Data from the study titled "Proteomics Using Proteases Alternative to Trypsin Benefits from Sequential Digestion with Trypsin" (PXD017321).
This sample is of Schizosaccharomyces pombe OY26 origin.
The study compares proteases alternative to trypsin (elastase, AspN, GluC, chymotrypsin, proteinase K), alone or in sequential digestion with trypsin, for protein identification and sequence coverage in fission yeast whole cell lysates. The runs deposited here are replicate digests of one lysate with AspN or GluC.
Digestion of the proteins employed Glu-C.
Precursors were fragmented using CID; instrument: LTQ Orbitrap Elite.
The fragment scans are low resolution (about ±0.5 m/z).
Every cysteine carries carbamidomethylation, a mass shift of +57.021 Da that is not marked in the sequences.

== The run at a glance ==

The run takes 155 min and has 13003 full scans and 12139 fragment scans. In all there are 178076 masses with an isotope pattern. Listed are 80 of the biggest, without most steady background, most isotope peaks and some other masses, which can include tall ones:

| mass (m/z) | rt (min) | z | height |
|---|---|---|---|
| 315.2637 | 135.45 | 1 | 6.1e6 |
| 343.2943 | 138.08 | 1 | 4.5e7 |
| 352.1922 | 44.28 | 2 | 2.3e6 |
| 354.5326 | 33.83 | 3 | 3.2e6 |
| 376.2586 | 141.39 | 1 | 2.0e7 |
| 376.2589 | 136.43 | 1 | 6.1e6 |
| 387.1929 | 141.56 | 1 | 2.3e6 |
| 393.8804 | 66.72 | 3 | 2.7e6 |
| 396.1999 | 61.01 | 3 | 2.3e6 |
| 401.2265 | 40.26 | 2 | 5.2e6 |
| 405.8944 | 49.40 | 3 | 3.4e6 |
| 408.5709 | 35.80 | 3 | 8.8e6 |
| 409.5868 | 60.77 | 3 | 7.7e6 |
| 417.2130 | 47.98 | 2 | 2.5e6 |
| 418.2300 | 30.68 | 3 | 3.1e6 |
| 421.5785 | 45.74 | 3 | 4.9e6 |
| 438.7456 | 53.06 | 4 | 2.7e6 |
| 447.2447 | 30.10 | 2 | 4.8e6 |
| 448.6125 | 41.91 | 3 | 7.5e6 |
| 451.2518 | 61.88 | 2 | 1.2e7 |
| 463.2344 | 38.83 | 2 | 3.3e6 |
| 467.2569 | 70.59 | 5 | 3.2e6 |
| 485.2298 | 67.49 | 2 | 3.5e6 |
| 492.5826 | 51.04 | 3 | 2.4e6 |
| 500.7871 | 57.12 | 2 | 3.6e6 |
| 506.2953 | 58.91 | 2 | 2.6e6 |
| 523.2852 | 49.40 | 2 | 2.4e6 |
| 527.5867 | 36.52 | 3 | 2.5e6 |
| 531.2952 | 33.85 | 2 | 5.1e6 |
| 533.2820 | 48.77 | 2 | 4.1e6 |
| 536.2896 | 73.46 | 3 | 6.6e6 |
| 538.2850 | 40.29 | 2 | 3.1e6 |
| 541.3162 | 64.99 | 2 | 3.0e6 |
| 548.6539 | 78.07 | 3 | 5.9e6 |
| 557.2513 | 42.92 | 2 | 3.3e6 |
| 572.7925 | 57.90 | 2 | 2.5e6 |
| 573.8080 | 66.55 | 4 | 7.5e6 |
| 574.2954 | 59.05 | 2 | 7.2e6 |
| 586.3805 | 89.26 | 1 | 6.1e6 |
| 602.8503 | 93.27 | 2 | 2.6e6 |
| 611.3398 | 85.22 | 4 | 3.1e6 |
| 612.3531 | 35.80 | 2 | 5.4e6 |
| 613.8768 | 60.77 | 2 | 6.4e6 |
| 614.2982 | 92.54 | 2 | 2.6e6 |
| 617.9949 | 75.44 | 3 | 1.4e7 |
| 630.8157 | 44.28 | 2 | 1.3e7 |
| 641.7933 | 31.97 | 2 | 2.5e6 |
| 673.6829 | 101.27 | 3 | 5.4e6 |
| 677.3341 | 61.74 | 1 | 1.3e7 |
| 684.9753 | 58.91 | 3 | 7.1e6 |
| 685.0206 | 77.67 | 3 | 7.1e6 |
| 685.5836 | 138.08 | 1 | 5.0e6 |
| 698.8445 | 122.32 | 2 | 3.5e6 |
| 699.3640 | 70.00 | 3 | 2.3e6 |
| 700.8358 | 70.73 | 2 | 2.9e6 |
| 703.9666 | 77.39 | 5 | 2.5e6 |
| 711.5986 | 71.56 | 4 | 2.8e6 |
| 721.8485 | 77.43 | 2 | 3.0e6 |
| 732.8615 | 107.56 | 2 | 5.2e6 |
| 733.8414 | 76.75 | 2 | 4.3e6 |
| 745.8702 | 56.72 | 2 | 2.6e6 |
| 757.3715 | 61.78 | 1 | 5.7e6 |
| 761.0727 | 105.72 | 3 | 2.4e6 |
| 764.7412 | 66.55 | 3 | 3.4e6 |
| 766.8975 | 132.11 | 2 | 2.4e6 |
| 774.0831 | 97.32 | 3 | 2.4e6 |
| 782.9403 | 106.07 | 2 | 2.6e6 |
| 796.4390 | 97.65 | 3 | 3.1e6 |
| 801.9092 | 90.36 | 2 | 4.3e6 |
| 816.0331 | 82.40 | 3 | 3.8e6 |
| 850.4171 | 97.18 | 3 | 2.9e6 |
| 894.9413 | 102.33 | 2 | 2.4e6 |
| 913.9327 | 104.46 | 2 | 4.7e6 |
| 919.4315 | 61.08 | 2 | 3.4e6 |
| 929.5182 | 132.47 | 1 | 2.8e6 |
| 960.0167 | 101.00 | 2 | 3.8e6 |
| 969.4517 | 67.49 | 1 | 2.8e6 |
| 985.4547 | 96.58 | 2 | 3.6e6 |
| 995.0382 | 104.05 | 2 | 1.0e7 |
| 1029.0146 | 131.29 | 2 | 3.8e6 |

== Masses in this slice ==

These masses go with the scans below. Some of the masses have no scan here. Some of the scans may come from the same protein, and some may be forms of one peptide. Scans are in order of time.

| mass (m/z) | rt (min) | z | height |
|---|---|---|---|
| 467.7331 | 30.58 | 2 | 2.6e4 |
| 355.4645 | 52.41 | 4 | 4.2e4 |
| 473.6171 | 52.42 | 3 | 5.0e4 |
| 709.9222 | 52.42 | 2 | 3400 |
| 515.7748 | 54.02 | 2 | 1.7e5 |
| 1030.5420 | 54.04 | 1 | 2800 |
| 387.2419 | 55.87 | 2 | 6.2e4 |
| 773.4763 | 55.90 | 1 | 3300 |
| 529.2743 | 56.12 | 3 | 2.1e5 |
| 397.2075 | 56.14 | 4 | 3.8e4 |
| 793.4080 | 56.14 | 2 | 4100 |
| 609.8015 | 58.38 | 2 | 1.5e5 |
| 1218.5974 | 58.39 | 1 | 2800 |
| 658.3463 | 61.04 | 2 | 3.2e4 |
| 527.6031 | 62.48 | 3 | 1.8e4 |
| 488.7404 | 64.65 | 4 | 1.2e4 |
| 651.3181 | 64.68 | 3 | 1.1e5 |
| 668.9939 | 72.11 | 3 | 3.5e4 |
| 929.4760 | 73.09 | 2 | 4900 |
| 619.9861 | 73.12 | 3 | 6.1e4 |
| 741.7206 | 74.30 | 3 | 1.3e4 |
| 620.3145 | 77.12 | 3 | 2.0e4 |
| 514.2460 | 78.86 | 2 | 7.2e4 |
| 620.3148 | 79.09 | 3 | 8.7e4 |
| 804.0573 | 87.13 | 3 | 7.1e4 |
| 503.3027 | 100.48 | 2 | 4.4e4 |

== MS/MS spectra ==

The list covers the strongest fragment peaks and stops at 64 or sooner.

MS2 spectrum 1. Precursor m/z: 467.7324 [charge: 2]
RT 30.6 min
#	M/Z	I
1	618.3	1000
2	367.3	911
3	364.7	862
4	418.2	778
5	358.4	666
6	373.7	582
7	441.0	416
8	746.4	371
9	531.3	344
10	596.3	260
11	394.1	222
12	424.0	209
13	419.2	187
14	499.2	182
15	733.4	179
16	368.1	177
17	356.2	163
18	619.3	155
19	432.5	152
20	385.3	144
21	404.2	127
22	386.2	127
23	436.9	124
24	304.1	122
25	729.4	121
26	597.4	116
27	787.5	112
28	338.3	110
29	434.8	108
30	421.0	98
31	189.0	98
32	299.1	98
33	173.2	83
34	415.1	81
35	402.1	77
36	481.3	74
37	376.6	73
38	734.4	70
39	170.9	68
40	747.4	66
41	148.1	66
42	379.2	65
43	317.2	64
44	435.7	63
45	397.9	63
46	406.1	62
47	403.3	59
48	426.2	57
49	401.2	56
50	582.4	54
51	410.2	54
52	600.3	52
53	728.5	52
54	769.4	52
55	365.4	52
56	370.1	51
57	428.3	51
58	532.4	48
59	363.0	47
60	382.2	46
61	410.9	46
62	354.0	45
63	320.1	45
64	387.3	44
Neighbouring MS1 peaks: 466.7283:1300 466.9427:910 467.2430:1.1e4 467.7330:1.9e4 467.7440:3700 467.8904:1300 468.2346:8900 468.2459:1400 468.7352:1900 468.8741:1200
Shortlist: {"STQSINRE": "99%"}
Protein: Large ribosomal subunit protein uL3A (rpl301, P40372) (or a close relative)
Peak assignments: 618.3 y5, 418.2 y3, 373.7 y6++, 746.4 y6, 531.3 y4, 419.2 y3 M+1, 499.2 b5-H2O, 619.3 y5 M+1, 404.2 b4, 304.1 y2, 729.4 y6-NH3, 787.5 b7, 189.0 b2, 299.1 b3-H2O, 747.4 y6 M+1, 148.1 y1, 317.2 b3, 401.2 y3-NH3, 600.3 y5-H2O, 769.4 b7-H2O, 532.4 y4 M+1

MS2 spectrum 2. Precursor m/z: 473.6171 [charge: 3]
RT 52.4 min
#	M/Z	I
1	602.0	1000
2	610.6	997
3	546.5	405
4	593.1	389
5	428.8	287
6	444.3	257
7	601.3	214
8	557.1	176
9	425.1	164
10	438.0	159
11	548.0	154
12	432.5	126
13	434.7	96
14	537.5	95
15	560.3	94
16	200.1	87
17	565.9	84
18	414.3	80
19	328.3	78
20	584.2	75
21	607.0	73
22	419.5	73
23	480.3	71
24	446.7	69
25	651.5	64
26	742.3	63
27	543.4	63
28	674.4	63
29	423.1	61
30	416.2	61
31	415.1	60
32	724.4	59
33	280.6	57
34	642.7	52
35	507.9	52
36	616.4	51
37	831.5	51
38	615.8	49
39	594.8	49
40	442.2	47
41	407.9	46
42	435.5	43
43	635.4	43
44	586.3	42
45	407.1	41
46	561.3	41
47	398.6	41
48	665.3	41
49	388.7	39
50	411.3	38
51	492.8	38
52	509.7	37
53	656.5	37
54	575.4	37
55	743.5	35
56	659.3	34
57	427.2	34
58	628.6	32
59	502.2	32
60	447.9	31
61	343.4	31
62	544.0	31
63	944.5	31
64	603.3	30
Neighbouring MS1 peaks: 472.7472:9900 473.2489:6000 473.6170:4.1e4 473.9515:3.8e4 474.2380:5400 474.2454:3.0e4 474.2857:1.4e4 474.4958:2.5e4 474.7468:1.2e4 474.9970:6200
Shortlist: {"AKQFLGTLKKDVA": "99%"}
Protein: Large ribosomal subunit protein uL3A (rpl301, P40372) (or a close relative)
Peak assignments: 610.6 y11++, 546.5 y10++, 444.3 b12+++ or y12-H2O+++, 432.5 y4, 537.5 y10-H2O++, 560.3 y5, 200.1 b2, 414.3 y4-H2O, 328.3 b3, 674.4 y12++, 416.2 y8++, 831.5 y8, 561.3 y5 M+1, 944.5 y9

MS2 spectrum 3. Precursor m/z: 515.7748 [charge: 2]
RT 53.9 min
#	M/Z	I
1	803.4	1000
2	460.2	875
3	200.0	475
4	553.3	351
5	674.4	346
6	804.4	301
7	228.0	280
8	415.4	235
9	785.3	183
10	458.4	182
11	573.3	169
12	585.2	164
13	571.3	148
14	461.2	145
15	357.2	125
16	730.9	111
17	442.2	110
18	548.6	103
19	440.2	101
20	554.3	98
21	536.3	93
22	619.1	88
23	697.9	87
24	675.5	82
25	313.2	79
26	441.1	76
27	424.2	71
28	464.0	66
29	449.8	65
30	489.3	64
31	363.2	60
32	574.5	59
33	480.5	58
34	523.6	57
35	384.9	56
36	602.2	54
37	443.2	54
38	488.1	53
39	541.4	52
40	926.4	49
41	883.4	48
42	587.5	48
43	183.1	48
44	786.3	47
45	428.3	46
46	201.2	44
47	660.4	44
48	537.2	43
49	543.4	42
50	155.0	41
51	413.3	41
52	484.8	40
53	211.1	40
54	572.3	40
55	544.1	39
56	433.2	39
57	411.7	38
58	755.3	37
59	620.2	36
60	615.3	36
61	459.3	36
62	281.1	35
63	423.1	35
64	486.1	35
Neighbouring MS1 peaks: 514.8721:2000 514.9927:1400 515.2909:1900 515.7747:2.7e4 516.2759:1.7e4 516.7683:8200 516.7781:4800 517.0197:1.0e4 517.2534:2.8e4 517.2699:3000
Shortlist: {"NIETLPSKE": "99%"}
Protein: Sulfite reductase [NADPH] subunit beta (sir1, Q1K9C2)
Peak assignments: 803.4 y7, 460.2 y4, 200.0 a2, 553.3 b5-H2O, 674.4 y6, 804.4 y7 M+1, 228.0 b2, 785.3 y7-H2O, 573.3 y5, 571.3 b5, 461.2 y4 M+1, 357.2 b3, 442.2 y4-H2O or b8++, 440.2 b4-H2O, 675.5 y6 M+1, 363.2 y3, 574.5 y5 M+1, 883.4 b8, 211.1 b2-NH3, 572.3 b5 M+1, 755.3 b7

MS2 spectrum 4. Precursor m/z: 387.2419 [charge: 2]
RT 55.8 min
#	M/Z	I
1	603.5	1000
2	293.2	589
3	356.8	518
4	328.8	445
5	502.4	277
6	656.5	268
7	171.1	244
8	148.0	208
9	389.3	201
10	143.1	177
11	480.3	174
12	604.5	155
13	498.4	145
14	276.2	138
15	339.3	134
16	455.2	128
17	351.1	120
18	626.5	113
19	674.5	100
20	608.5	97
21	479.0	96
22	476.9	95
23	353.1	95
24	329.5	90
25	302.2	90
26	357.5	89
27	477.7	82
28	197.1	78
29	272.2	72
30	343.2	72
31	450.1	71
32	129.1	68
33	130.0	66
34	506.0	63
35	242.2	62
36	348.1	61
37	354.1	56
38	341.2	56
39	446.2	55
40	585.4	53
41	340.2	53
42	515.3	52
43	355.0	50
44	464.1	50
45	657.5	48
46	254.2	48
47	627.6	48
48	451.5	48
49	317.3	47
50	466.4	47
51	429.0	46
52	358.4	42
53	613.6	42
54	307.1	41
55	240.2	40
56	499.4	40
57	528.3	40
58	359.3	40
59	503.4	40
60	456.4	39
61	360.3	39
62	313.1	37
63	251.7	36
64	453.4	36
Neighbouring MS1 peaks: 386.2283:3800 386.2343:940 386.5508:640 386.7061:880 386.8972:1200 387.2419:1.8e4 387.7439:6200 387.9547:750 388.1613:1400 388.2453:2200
Shortlist: {"VATLLKE": "99%"}
Protein: Sulfite reductase [NADPH] subunit beta (sir1, Q1K9C2)
Peak assignments: 603.5 y5, 293.2 y5-H2O++, 328.8 y6-H2O++, 502.4 y4, 656.5 y6-H2O, 171.1 b2, 148.0 y1, 389.3 y3, 143.1 a2, 480.3 b5-H2O, 604.5 y5 M+1, 498.4 b5, 276.2 y2, 626.5 b6, 674.5 y6, 608.5 b6-H2O, 302.2 y5++, 272.2 b3, 585.4 y5-H2O, 254.2 b3-H2O, 627.6 b6 M+1, 499.4 b5 M+1, 503.4 y4 M+1

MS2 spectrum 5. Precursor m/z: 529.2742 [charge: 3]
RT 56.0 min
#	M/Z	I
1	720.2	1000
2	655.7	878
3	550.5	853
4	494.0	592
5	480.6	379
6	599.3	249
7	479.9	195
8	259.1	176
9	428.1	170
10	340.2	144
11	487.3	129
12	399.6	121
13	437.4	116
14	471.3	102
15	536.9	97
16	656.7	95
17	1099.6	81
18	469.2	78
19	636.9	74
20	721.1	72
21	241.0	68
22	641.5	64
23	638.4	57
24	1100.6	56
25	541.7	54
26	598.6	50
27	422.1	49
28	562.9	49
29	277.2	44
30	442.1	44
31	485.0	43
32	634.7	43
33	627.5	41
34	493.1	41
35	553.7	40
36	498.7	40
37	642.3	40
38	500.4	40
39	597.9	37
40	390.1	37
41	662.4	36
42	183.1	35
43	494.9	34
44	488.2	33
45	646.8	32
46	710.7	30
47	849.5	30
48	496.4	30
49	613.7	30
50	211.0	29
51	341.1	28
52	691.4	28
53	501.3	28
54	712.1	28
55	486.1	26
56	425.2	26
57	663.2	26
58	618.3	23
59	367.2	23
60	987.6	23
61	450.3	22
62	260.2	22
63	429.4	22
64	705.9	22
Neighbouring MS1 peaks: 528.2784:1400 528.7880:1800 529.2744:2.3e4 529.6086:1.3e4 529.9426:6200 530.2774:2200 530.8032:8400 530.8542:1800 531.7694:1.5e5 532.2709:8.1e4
Shortlist: {"DAQHARVAHIPIEE": "99%"}
Protein: Sulfite reductase [NADPH] subunit beta (sir1, Q1K9C2)
Peak assignments: 720.2 b13++, 655.7 b12++, 550.5 b10++, 494.0 b9++, 480.6 b13+++, 599.3 b11++, 259.1 y2-H2O, 340.2 b6++, 487.3 y4, 399.6 b11+++, 437.4 b12+++, 1099.6 b10, 469.2 y4-H2O, 1100.6 b10 M+1, 277.2 y2, 390.1 y3, 488.2 y4 M+1, 849.5 b8, 425.2 b8++

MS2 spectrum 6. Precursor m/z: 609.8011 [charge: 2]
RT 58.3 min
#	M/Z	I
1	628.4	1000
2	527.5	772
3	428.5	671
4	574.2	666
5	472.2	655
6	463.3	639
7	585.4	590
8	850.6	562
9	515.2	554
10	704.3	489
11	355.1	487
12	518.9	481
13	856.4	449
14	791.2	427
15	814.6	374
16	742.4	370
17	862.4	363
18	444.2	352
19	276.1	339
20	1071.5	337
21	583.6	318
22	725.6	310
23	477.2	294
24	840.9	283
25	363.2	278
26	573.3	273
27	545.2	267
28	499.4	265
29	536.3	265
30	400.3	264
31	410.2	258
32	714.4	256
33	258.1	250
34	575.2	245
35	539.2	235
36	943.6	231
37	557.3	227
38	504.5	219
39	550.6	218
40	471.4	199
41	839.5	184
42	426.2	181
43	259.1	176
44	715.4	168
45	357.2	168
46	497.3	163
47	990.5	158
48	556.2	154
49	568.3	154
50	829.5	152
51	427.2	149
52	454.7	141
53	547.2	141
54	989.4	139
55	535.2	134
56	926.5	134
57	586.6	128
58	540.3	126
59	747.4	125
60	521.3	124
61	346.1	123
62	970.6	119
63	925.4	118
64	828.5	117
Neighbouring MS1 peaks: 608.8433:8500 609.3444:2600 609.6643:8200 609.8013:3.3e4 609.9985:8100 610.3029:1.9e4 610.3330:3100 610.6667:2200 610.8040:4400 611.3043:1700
Shortlist: {"[+42.0106]-SVKASINNSQE": "99%"}
Protein: Sulfite reductase [NADPH] subunit beta (sir1, Q1K9C2)
Peak assignments: 628.4 b6, 515.2 b5, 704.3 y6, 856.4 b8, 791.2 y7, 742.4 b7, 862.4 y8, 276.1 y2, 1071.5 b10, 477.2 y4, 363.2 y3, 536.3 b10++ or y10-H2O++, 400.3 a4, 410.2 b4-H2O, 714.4 a7, 943.6 b9, 839.5 b8-NH3, 357.2 b3, 497.3 b5-H2O, 990.5 y9, 926.5 b9-NH3, 346.1 y3-NH3, 925.4 b9-H2O, 828.5 a8

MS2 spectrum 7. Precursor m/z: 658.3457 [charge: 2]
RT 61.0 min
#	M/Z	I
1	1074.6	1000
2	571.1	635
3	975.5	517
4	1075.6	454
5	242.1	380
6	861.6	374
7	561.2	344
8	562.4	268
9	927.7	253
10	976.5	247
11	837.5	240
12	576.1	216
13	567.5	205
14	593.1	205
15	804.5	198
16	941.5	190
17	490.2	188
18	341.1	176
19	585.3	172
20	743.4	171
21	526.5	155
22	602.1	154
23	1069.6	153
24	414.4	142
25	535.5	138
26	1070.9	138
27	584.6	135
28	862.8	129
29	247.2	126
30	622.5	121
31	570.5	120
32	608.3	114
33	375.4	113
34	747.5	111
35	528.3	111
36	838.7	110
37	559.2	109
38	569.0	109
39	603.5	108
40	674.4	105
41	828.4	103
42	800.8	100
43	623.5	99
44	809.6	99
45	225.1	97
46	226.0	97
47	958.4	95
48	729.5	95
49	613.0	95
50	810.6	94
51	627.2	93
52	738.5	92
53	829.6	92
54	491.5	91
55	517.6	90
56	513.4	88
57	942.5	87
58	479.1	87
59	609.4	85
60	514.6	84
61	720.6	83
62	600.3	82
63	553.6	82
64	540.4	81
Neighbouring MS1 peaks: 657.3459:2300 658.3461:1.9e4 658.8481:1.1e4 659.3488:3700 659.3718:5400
Shortlist: {"IQVNGGSVADKVE": "99%"}
Protein: Large ribosomal subunit protein uL3A (rpl301, P40372) (or a close relative)
Peak assignments: 1074.6 y11, 975.5 y10, 1075.6 y11 M+1, 242.1 b2, 861.6 y9, 561.2 y5, 976.5 y10 M+1, 804.5 y8, 941.5 b10, 490.2 y4, 341.1 b3, 602.1 y12++, 1069.6 b11, 862.8 y9 M+1, 247.2 y2, 375.4 y3, 747.5 y7, 225.1 b2-NH3, 738.5 b8-NH3, 942.5 b10 M+1

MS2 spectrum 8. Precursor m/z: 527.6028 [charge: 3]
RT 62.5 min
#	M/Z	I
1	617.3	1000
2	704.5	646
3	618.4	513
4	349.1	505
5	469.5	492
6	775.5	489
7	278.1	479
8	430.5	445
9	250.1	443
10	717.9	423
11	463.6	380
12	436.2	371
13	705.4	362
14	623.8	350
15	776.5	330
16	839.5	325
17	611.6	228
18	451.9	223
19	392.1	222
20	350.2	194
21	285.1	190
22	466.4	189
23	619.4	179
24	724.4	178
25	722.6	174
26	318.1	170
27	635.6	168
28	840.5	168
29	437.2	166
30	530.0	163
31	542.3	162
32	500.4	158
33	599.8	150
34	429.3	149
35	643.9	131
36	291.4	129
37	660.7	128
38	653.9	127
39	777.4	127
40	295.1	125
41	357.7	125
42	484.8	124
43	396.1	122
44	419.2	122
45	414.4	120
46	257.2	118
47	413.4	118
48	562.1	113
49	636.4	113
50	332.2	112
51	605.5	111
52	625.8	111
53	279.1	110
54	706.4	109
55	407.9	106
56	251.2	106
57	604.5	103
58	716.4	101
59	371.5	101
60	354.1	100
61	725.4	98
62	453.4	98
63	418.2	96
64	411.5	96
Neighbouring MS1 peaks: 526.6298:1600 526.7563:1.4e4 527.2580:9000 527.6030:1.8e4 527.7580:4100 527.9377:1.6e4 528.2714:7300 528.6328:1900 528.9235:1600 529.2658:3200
Shortlist: {"HFEKTVDIKSTFE": "99%"}
Protein: Large ribosomal subunit protein uL3A (rpl301, P40372) (or a close relative)
Peak assignments: 717.9 b12++, 839.5 y7, 285.1 b2, 724.4 y6, 722.6 y12++, 840.5 y7 M+1, 542.3 b4, 429.3 b7++, 643.9 b11++, 295.1 y2, 257.2 a2, 725.4 y6 M+1

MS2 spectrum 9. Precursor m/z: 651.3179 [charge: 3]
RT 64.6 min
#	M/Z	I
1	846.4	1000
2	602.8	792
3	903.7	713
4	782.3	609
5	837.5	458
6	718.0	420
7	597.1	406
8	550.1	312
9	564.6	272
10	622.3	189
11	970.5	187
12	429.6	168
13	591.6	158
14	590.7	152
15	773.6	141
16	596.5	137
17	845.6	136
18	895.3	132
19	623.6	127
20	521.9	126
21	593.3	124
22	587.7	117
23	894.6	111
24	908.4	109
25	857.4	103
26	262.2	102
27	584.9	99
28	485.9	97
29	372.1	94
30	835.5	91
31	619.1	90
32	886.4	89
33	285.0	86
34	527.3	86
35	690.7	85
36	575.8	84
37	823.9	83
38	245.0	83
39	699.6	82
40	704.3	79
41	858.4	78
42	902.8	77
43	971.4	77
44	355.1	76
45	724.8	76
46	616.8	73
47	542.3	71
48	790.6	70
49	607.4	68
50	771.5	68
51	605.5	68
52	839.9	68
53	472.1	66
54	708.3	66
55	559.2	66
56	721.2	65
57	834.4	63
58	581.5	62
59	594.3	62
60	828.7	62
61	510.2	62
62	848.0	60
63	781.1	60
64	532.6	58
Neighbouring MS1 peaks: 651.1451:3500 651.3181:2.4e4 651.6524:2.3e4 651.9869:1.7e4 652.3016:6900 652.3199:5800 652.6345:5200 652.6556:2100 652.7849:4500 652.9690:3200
Relative to scan 8, this peptide measures about 371.15 Da heavier. Recurring here: scan 8's b2 and b4. Moved by the same mass, divided by the ion's charge: scan 8's y12++ to 908.4 (y15++ here).
Shortlist: {"HFEKTVDIKSTFEQNE": "99%"}
Protein: Large ribosomal subunit protein uL3A (rpl301, P40372) (or a close relative)
Peak assignments: 846.4 b14++, 782.3 b13++, 550.1 b9++, 970.5 b8, 521.9 b13+++, 593.3 b10++, 908.4 y15++, 857.4 b7, 262.2 y2, 485.9 b8++, 372.1 y3-H2O or b6++, 285.0 b2, 971.4 b8 M+1, 542.3 b4, 834.4 y14++

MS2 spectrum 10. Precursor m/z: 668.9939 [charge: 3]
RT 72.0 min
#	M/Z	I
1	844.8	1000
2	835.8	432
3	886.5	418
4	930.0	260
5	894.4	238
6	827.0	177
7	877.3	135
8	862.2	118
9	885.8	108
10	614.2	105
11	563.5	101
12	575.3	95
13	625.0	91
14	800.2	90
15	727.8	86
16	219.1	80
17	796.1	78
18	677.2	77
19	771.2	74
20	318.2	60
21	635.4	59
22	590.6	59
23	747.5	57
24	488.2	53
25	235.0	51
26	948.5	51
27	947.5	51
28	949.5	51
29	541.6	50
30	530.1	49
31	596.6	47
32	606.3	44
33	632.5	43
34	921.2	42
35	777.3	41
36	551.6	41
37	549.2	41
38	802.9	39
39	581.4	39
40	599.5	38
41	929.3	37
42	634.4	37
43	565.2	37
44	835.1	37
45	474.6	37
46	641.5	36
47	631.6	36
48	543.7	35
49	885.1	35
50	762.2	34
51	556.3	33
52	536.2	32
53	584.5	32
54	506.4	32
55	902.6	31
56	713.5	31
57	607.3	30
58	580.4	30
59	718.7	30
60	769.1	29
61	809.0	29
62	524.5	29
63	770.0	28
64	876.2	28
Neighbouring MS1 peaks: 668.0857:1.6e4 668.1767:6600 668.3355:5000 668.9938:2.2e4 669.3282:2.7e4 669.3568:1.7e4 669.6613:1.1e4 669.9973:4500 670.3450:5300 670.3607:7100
Shortlist: {"AFVPPKFDQPERDAATSE": "99%"}
Protein: Sulfite reductase [NADPH] subunit beta (sir1, Q1K9C2)
Peak assignments: 844.8 y15++, 835.8 b15++, 894.4 y16++, 877.3 b16-H2O++ or b16-NH3++, 885.8 b16++, 563.5 y15+++, 575.3 y6-H2O, 800.2 b14++, 219.1 b2, 747.5 y13++, 488.2 y9++, 235.0 y2, 902.6 b8

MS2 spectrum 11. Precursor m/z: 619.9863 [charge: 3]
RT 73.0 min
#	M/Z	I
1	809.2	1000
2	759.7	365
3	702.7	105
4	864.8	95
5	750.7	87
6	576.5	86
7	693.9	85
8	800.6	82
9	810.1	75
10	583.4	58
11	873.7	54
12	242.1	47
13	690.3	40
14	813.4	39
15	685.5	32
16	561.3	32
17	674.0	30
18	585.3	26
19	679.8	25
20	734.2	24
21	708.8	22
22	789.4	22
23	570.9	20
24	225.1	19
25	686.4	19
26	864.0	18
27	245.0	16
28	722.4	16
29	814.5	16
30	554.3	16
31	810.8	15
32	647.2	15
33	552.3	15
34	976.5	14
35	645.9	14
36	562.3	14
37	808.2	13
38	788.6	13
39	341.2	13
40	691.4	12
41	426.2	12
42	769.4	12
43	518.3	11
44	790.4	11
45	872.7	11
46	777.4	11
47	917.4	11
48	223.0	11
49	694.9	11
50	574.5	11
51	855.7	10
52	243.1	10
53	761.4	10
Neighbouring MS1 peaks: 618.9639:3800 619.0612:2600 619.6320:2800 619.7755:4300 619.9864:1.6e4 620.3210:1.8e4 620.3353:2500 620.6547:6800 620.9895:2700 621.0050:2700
Shortlist: {"IQVNGGSVADKVEWARE": "99%"}
Protein: Large ribosomal subunit protein uL3A (rpl301, P40372) (or a close relative)
Peak assignments: 809.2 y15++, 759.7 y14++, 702.7 y13++, 864.8 y16-NH3++, 750.7 y14-H2O++ or y14-NH3++, 242.1 b2, 690.3 y5, 561.3 y4, 674.0 y12++, 789.4 y6, 562.3 y4 M+1, 691.4 y5 M+1, 790.4 y6 M+1

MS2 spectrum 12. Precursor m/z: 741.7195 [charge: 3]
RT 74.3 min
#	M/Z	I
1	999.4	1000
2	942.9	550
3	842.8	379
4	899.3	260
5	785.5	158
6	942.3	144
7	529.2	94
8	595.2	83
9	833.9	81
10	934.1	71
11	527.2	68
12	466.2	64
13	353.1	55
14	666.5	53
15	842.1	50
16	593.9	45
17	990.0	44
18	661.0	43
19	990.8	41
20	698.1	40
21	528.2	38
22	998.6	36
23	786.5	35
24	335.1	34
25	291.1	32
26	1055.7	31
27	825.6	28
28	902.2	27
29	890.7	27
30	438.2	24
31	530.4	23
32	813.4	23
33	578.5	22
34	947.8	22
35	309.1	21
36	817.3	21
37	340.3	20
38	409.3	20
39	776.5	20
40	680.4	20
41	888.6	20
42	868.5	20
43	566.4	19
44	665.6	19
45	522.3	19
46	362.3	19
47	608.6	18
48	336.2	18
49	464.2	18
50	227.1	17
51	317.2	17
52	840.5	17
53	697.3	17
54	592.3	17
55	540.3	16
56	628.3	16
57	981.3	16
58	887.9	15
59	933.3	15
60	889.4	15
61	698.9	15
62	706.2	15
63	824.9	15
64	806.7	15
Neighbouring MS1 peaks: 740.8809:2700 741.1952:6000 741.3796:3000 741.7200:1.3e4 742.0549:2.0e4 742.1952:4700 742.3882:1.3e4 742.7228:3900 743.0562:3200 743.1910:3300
Shortlist: {"ILLSLNSSTSTSSDASRLKNE": "90%"}
Protein: Nucleoporin alm1 (alm1, Q9UTK5)
Peak assignments: 999.4 y19++, 942.9 y18++, 842.8 y16++, 899.3 y17++, 785.5 y15++, 595.2 y11-H2O++, 833.9 y16-NH3++ or y16-H2O++, 1055.7 y20++, 817.3 y7, 340.3 b3

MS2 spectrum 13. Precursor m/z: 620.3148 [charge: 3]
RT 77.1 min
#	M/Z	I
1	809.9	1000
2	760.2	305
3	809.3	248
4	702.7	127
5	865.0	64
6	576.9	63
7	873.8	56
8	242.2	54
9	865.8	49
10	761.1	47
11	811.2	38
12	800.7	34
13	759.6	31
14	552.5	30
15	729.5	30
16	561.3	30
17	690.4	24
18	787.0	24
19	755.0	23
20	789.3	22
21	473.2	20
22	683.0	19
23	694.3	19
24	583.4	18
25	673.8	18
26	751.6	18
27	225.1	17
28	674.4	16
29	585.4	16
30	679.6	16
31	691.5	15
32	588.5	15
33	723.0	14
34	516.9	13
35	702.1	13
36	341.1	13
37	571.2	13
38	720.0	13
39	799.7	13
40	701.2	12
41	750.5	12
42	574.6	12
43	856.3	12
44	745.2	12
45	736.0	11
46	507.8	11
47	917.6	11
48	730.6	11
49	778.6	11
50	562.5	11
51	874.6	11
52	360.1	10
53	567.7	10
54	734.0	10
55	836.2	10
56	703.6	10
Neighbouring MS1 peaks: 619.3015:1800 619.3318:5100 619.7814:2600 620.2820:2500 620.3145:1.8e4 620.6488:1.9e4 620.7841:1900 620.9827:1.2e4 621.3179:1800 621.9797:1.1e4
Relative to scan 11, the neutral mass is about 0.99 Da heavier. Recurring here: that scan's b2, y4, y5, y6, y13++ and y15++.
Shortlist: {"IQVN[+0.9840]GGSVADKVEWARE": "60%"}
Protein: Large ribosomal subunit protein uL3A (rpl301, P40372) (or a close relative), if the peptide is right
Peak assignments: 760.2 y14++, 809.3 y15++, 702.7 y13++, 873.8 y16++, 242.2 b2, 552.5 y9++, 561.3 y4, 690.4 y5, 789.3 y6, 562.5 y4 M+1

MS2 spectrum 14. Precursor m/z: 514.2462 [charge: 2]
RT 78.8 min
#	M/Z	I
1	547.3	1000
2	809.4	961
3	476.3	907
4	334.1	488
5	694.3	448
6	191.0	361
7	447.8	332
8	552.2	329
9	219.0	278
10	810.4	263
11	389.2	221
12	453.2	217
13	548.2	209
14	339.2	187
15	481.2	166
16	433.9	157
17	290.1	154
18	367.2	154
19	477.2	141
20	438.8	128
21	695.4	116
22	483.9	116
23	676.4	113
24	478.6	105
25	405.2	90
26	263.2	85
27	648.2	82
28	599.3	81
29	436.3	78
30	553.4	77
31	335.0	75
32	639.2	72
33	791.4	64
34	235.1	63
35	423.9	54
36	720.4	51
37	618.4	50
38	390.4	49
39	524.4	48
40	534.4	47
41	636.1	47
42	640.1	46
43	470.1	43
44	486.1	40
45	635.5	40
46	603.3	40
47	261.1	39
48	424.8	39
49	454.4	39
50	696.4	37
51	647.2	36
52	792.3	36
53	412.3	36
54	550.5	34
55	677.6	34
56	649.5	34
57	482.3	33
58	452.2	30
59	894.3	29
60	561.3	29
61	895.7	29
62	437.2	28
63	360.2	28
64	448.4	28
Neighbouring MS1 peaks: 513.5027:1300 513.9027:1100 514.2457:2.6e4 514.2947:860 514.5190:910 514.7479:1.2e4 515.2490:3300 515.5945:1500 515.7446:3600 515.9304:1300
Shortlist: {"AFDFASVRD": "99%"}
Protein: Sulfite reductase [NADPH] subunit beta (sir1, Q1K9C2)
Peak assignments: 547.3 y5, 809.4 y7, 476.3 y4, 334.1 b3, 694.3 y6, 191.0 a2, 447.8 b8++, 552.2 b5, 219.0 b2, 810.4 y7 M+1, 389.2 y3, 453.2 a4, 548.2 y5 M+1, 481.2 b4, 290.1 y2, 477.2 y4 M+1, 695.4 y6 M+1, 676.4 y6-H2O, 405.2 y7++, 553.4 b5 M+1, 639.2 b6, 791.4 y7-H2O, 720.4 b7-H2O, 390.4 y3 M+1, 482.3 b4 M+1

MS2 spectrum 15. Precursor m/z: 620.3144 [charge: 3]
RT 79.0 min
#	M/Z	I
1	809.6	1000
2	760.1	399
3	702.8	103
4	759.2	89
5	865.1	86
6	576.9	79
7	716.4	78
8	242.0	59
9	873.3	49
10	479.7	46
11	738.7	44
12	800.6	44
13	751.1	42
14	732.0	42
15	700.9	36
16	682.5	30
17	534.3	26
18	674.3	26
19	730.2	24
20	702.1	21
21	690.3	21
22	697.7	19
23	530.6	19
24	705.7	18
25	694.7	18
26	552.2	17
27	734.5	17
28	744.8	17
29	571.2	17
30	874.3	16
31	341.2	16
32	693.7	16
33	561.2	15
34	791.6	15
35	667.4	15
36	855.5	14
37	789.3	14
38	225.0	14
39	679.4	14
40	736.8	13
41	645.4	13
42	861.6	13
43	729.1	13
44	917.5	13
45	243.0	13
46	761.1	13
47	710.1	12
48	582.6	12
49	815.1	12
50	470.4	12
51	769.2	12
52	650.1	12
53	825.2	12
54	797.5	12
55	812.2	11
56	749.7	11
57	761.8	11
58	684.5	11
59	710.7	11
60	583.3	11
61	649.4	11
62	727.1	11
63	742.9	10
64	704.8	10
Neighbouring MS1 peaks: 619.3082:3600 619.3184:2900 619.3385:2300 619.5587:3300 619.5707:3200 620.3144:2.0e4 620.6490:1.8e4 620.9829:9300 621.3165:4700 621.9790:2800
Compared with scan 11, the neutral mass is about 0.98 Da heavier. The peaks in common include scan 11's b2, y5, y13++, y14++ and y15++.
Shortlist: {"IQVN[+0.9840]GGSVADKVEWARE": "60%"}
Protein: Large ribosomal subunit protein uL3A (rpl301, P40372) (or a close relative), if the peptide is right
Peak assignments: 809.6 y15++, 760.1 y14++, 702.8 y13++, 242.0 b2, 873.3 y16++, 800.6 y15-H2O++, 690.3 y5

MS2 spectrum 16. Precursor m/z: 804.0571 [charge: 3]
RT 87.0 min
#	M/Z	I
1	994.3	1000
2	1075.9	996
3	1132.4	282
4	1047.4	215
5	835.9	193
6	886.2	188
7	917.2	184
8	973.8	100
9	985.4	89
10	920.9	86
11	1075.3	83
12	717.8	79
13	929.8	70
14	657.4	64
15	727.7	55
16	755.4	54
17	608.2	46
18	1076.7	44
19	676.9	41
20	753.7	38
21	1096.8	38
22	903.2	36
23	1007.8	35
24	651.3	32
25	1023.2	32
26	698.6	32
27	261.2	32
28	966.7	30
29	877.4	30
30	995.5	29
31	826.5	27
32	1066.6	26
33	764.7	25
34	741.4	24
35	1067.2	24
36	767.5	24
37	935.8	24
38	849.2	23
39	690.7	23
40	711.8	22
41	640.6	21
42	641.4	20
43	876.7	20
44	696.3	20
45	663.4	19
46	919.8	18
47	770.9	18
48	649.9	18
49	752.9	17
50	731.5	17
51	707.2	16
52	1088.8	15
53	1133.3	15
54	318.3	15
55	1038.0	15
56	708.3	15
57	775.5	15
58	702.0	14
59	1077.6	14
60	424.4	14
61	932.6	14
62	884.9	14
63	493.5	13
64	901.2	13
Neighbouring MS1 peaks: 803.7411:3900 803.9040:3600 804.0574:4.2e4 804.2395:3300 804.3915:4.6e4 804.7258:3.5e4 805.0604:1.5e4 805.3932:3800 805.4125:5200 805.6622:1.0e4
Compared with scan 10, the neutral mass is about 405.19 Da heavier. The peaks in common include scan 10's b15++. Moved by the same mass, divided by the ion's charge: that scan's y15++ to 1047.4 (y18++ here), y16++ to 1096.8 (y19++ here).
Shortlist: {"AFVPPKFDQPERDAATSEYLE": "98%"}
Protein: Sulfite reductase [NADPH] subunit beta (sir1, Q1K9C2)
Peak assignments: 994.3 b18++, 1075.9 b19++, 1132.4 b20++, 1047.4 y18++, 835.9 b15++, 886.2 b16++ or y15++, 985.4 b18-H2O++ or b18-NH3++, 920.9 b17-NH3++ or b17-H2O++, 1096.8 y19++, 261.2 y2, 741.4 y6

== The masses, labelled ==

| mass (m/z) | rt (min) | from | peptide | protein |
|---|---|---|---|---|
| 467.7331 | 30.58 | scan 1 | STQSINRE | rpl301 (or a close relative) |
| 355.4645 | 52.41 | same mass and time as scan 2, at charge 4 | AKQFLGTLKKDVA | rpl301 (or a close relative) |
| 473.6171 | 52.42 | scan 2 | AKQFLGTLKKDVA | rpl301 (or a close relative) |
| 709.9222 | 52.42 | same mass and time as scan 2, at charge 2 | AKQFLGTLKKDVA | rpl301 (or a close relative) |
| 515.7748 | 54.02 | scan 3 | NIETLPSKE | sir1 |
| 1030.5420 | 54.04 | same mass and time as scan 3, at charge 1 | NIETLPSKE | sir1 |
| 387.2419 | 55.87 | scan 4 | VATLLKE | sir1 |
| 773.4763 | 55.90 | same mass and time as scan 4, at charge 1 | VATLLKE | sir1 |
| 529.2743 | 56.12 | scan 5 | DAQHARVAHIPIEE | sir1 |
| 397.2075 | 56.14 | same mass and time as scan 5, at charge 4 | DAQHARVAHIPIEE | sir1 |
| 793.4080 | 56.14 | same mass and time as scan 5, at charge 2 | DAQHARVAHIPIEE | sir1 |
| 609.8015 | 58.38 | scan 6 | [+42.0106]-SVKASINNSQE | sir1 |
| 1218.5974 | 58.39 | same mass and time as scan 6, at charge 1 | [+42.0106]-SVKASINNSQE | sir1 |
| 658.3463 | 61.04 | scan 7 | IQVNGGSVADKVE | rpl301 (or a close relative) |
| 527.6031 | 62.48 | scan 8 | HFEKTVDIKSTFE | rpl301 (or a close relative) |
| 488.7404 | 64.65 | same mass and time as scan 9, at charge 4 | HFEKTVDIKSTFEQNE | rpl301 (or a close relative) |
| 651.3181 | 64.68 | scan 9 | HFEKTVDIKSTFEQNE | rpl301 (or a close relative) |
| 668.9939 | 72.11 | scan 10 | AFVPPKFDQPERDAATSE | sir1 |
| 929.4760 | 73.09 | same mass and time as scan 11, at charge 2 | IQVNGGSVADKVEWARE | rpl301 (or a close relative) |
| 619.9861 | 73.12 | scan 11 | IQVNGGSVADKVEWARE | rpl301 (or a close relative) |
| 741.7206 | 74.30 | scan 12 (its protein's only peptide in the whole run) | ILLSLNSSTSTSSDASRLKNE | alm1 (rests on one peptide) |
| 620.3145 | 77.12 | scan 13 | IQVN[+0.9840]GGSVADKVEWARE (uncertain) | rpl301 (or a close relative), if the peptide is right |
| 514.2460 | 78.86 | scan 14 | AFDFASVRD | sir1 |
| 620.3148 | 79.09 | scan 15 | IQVN[+0.9840]GGSVADKVEWARE (uncertain) | rpl301 (or a close relative), if the peptide is right |
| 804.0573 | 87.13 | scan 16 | AFVPPKFDQPERDAATSEYLE | sir1 |
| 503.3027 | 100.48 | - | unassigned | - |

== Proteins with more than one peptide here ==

- Scans 1, 2, 7, 8, 9 and 11: 6 peptides of Large ribosomal subunit protein uL3A (rpl301, P40372). These scans cover residues 140-147, 181-213 and 376-388 of its 388 residues. Each could also come from a close relative. Scans 13 and 15 may belong here too.
- Scans 3, 4, 5, 6, 10, 14 and 16: 7 peptides of Sulfite reductase [NADPH] subunit beta (sir1, Q1K9C2). These scans cover residues 2-12, 128-136, 193-215, 229-249 and 458-464 of its 1473 residues.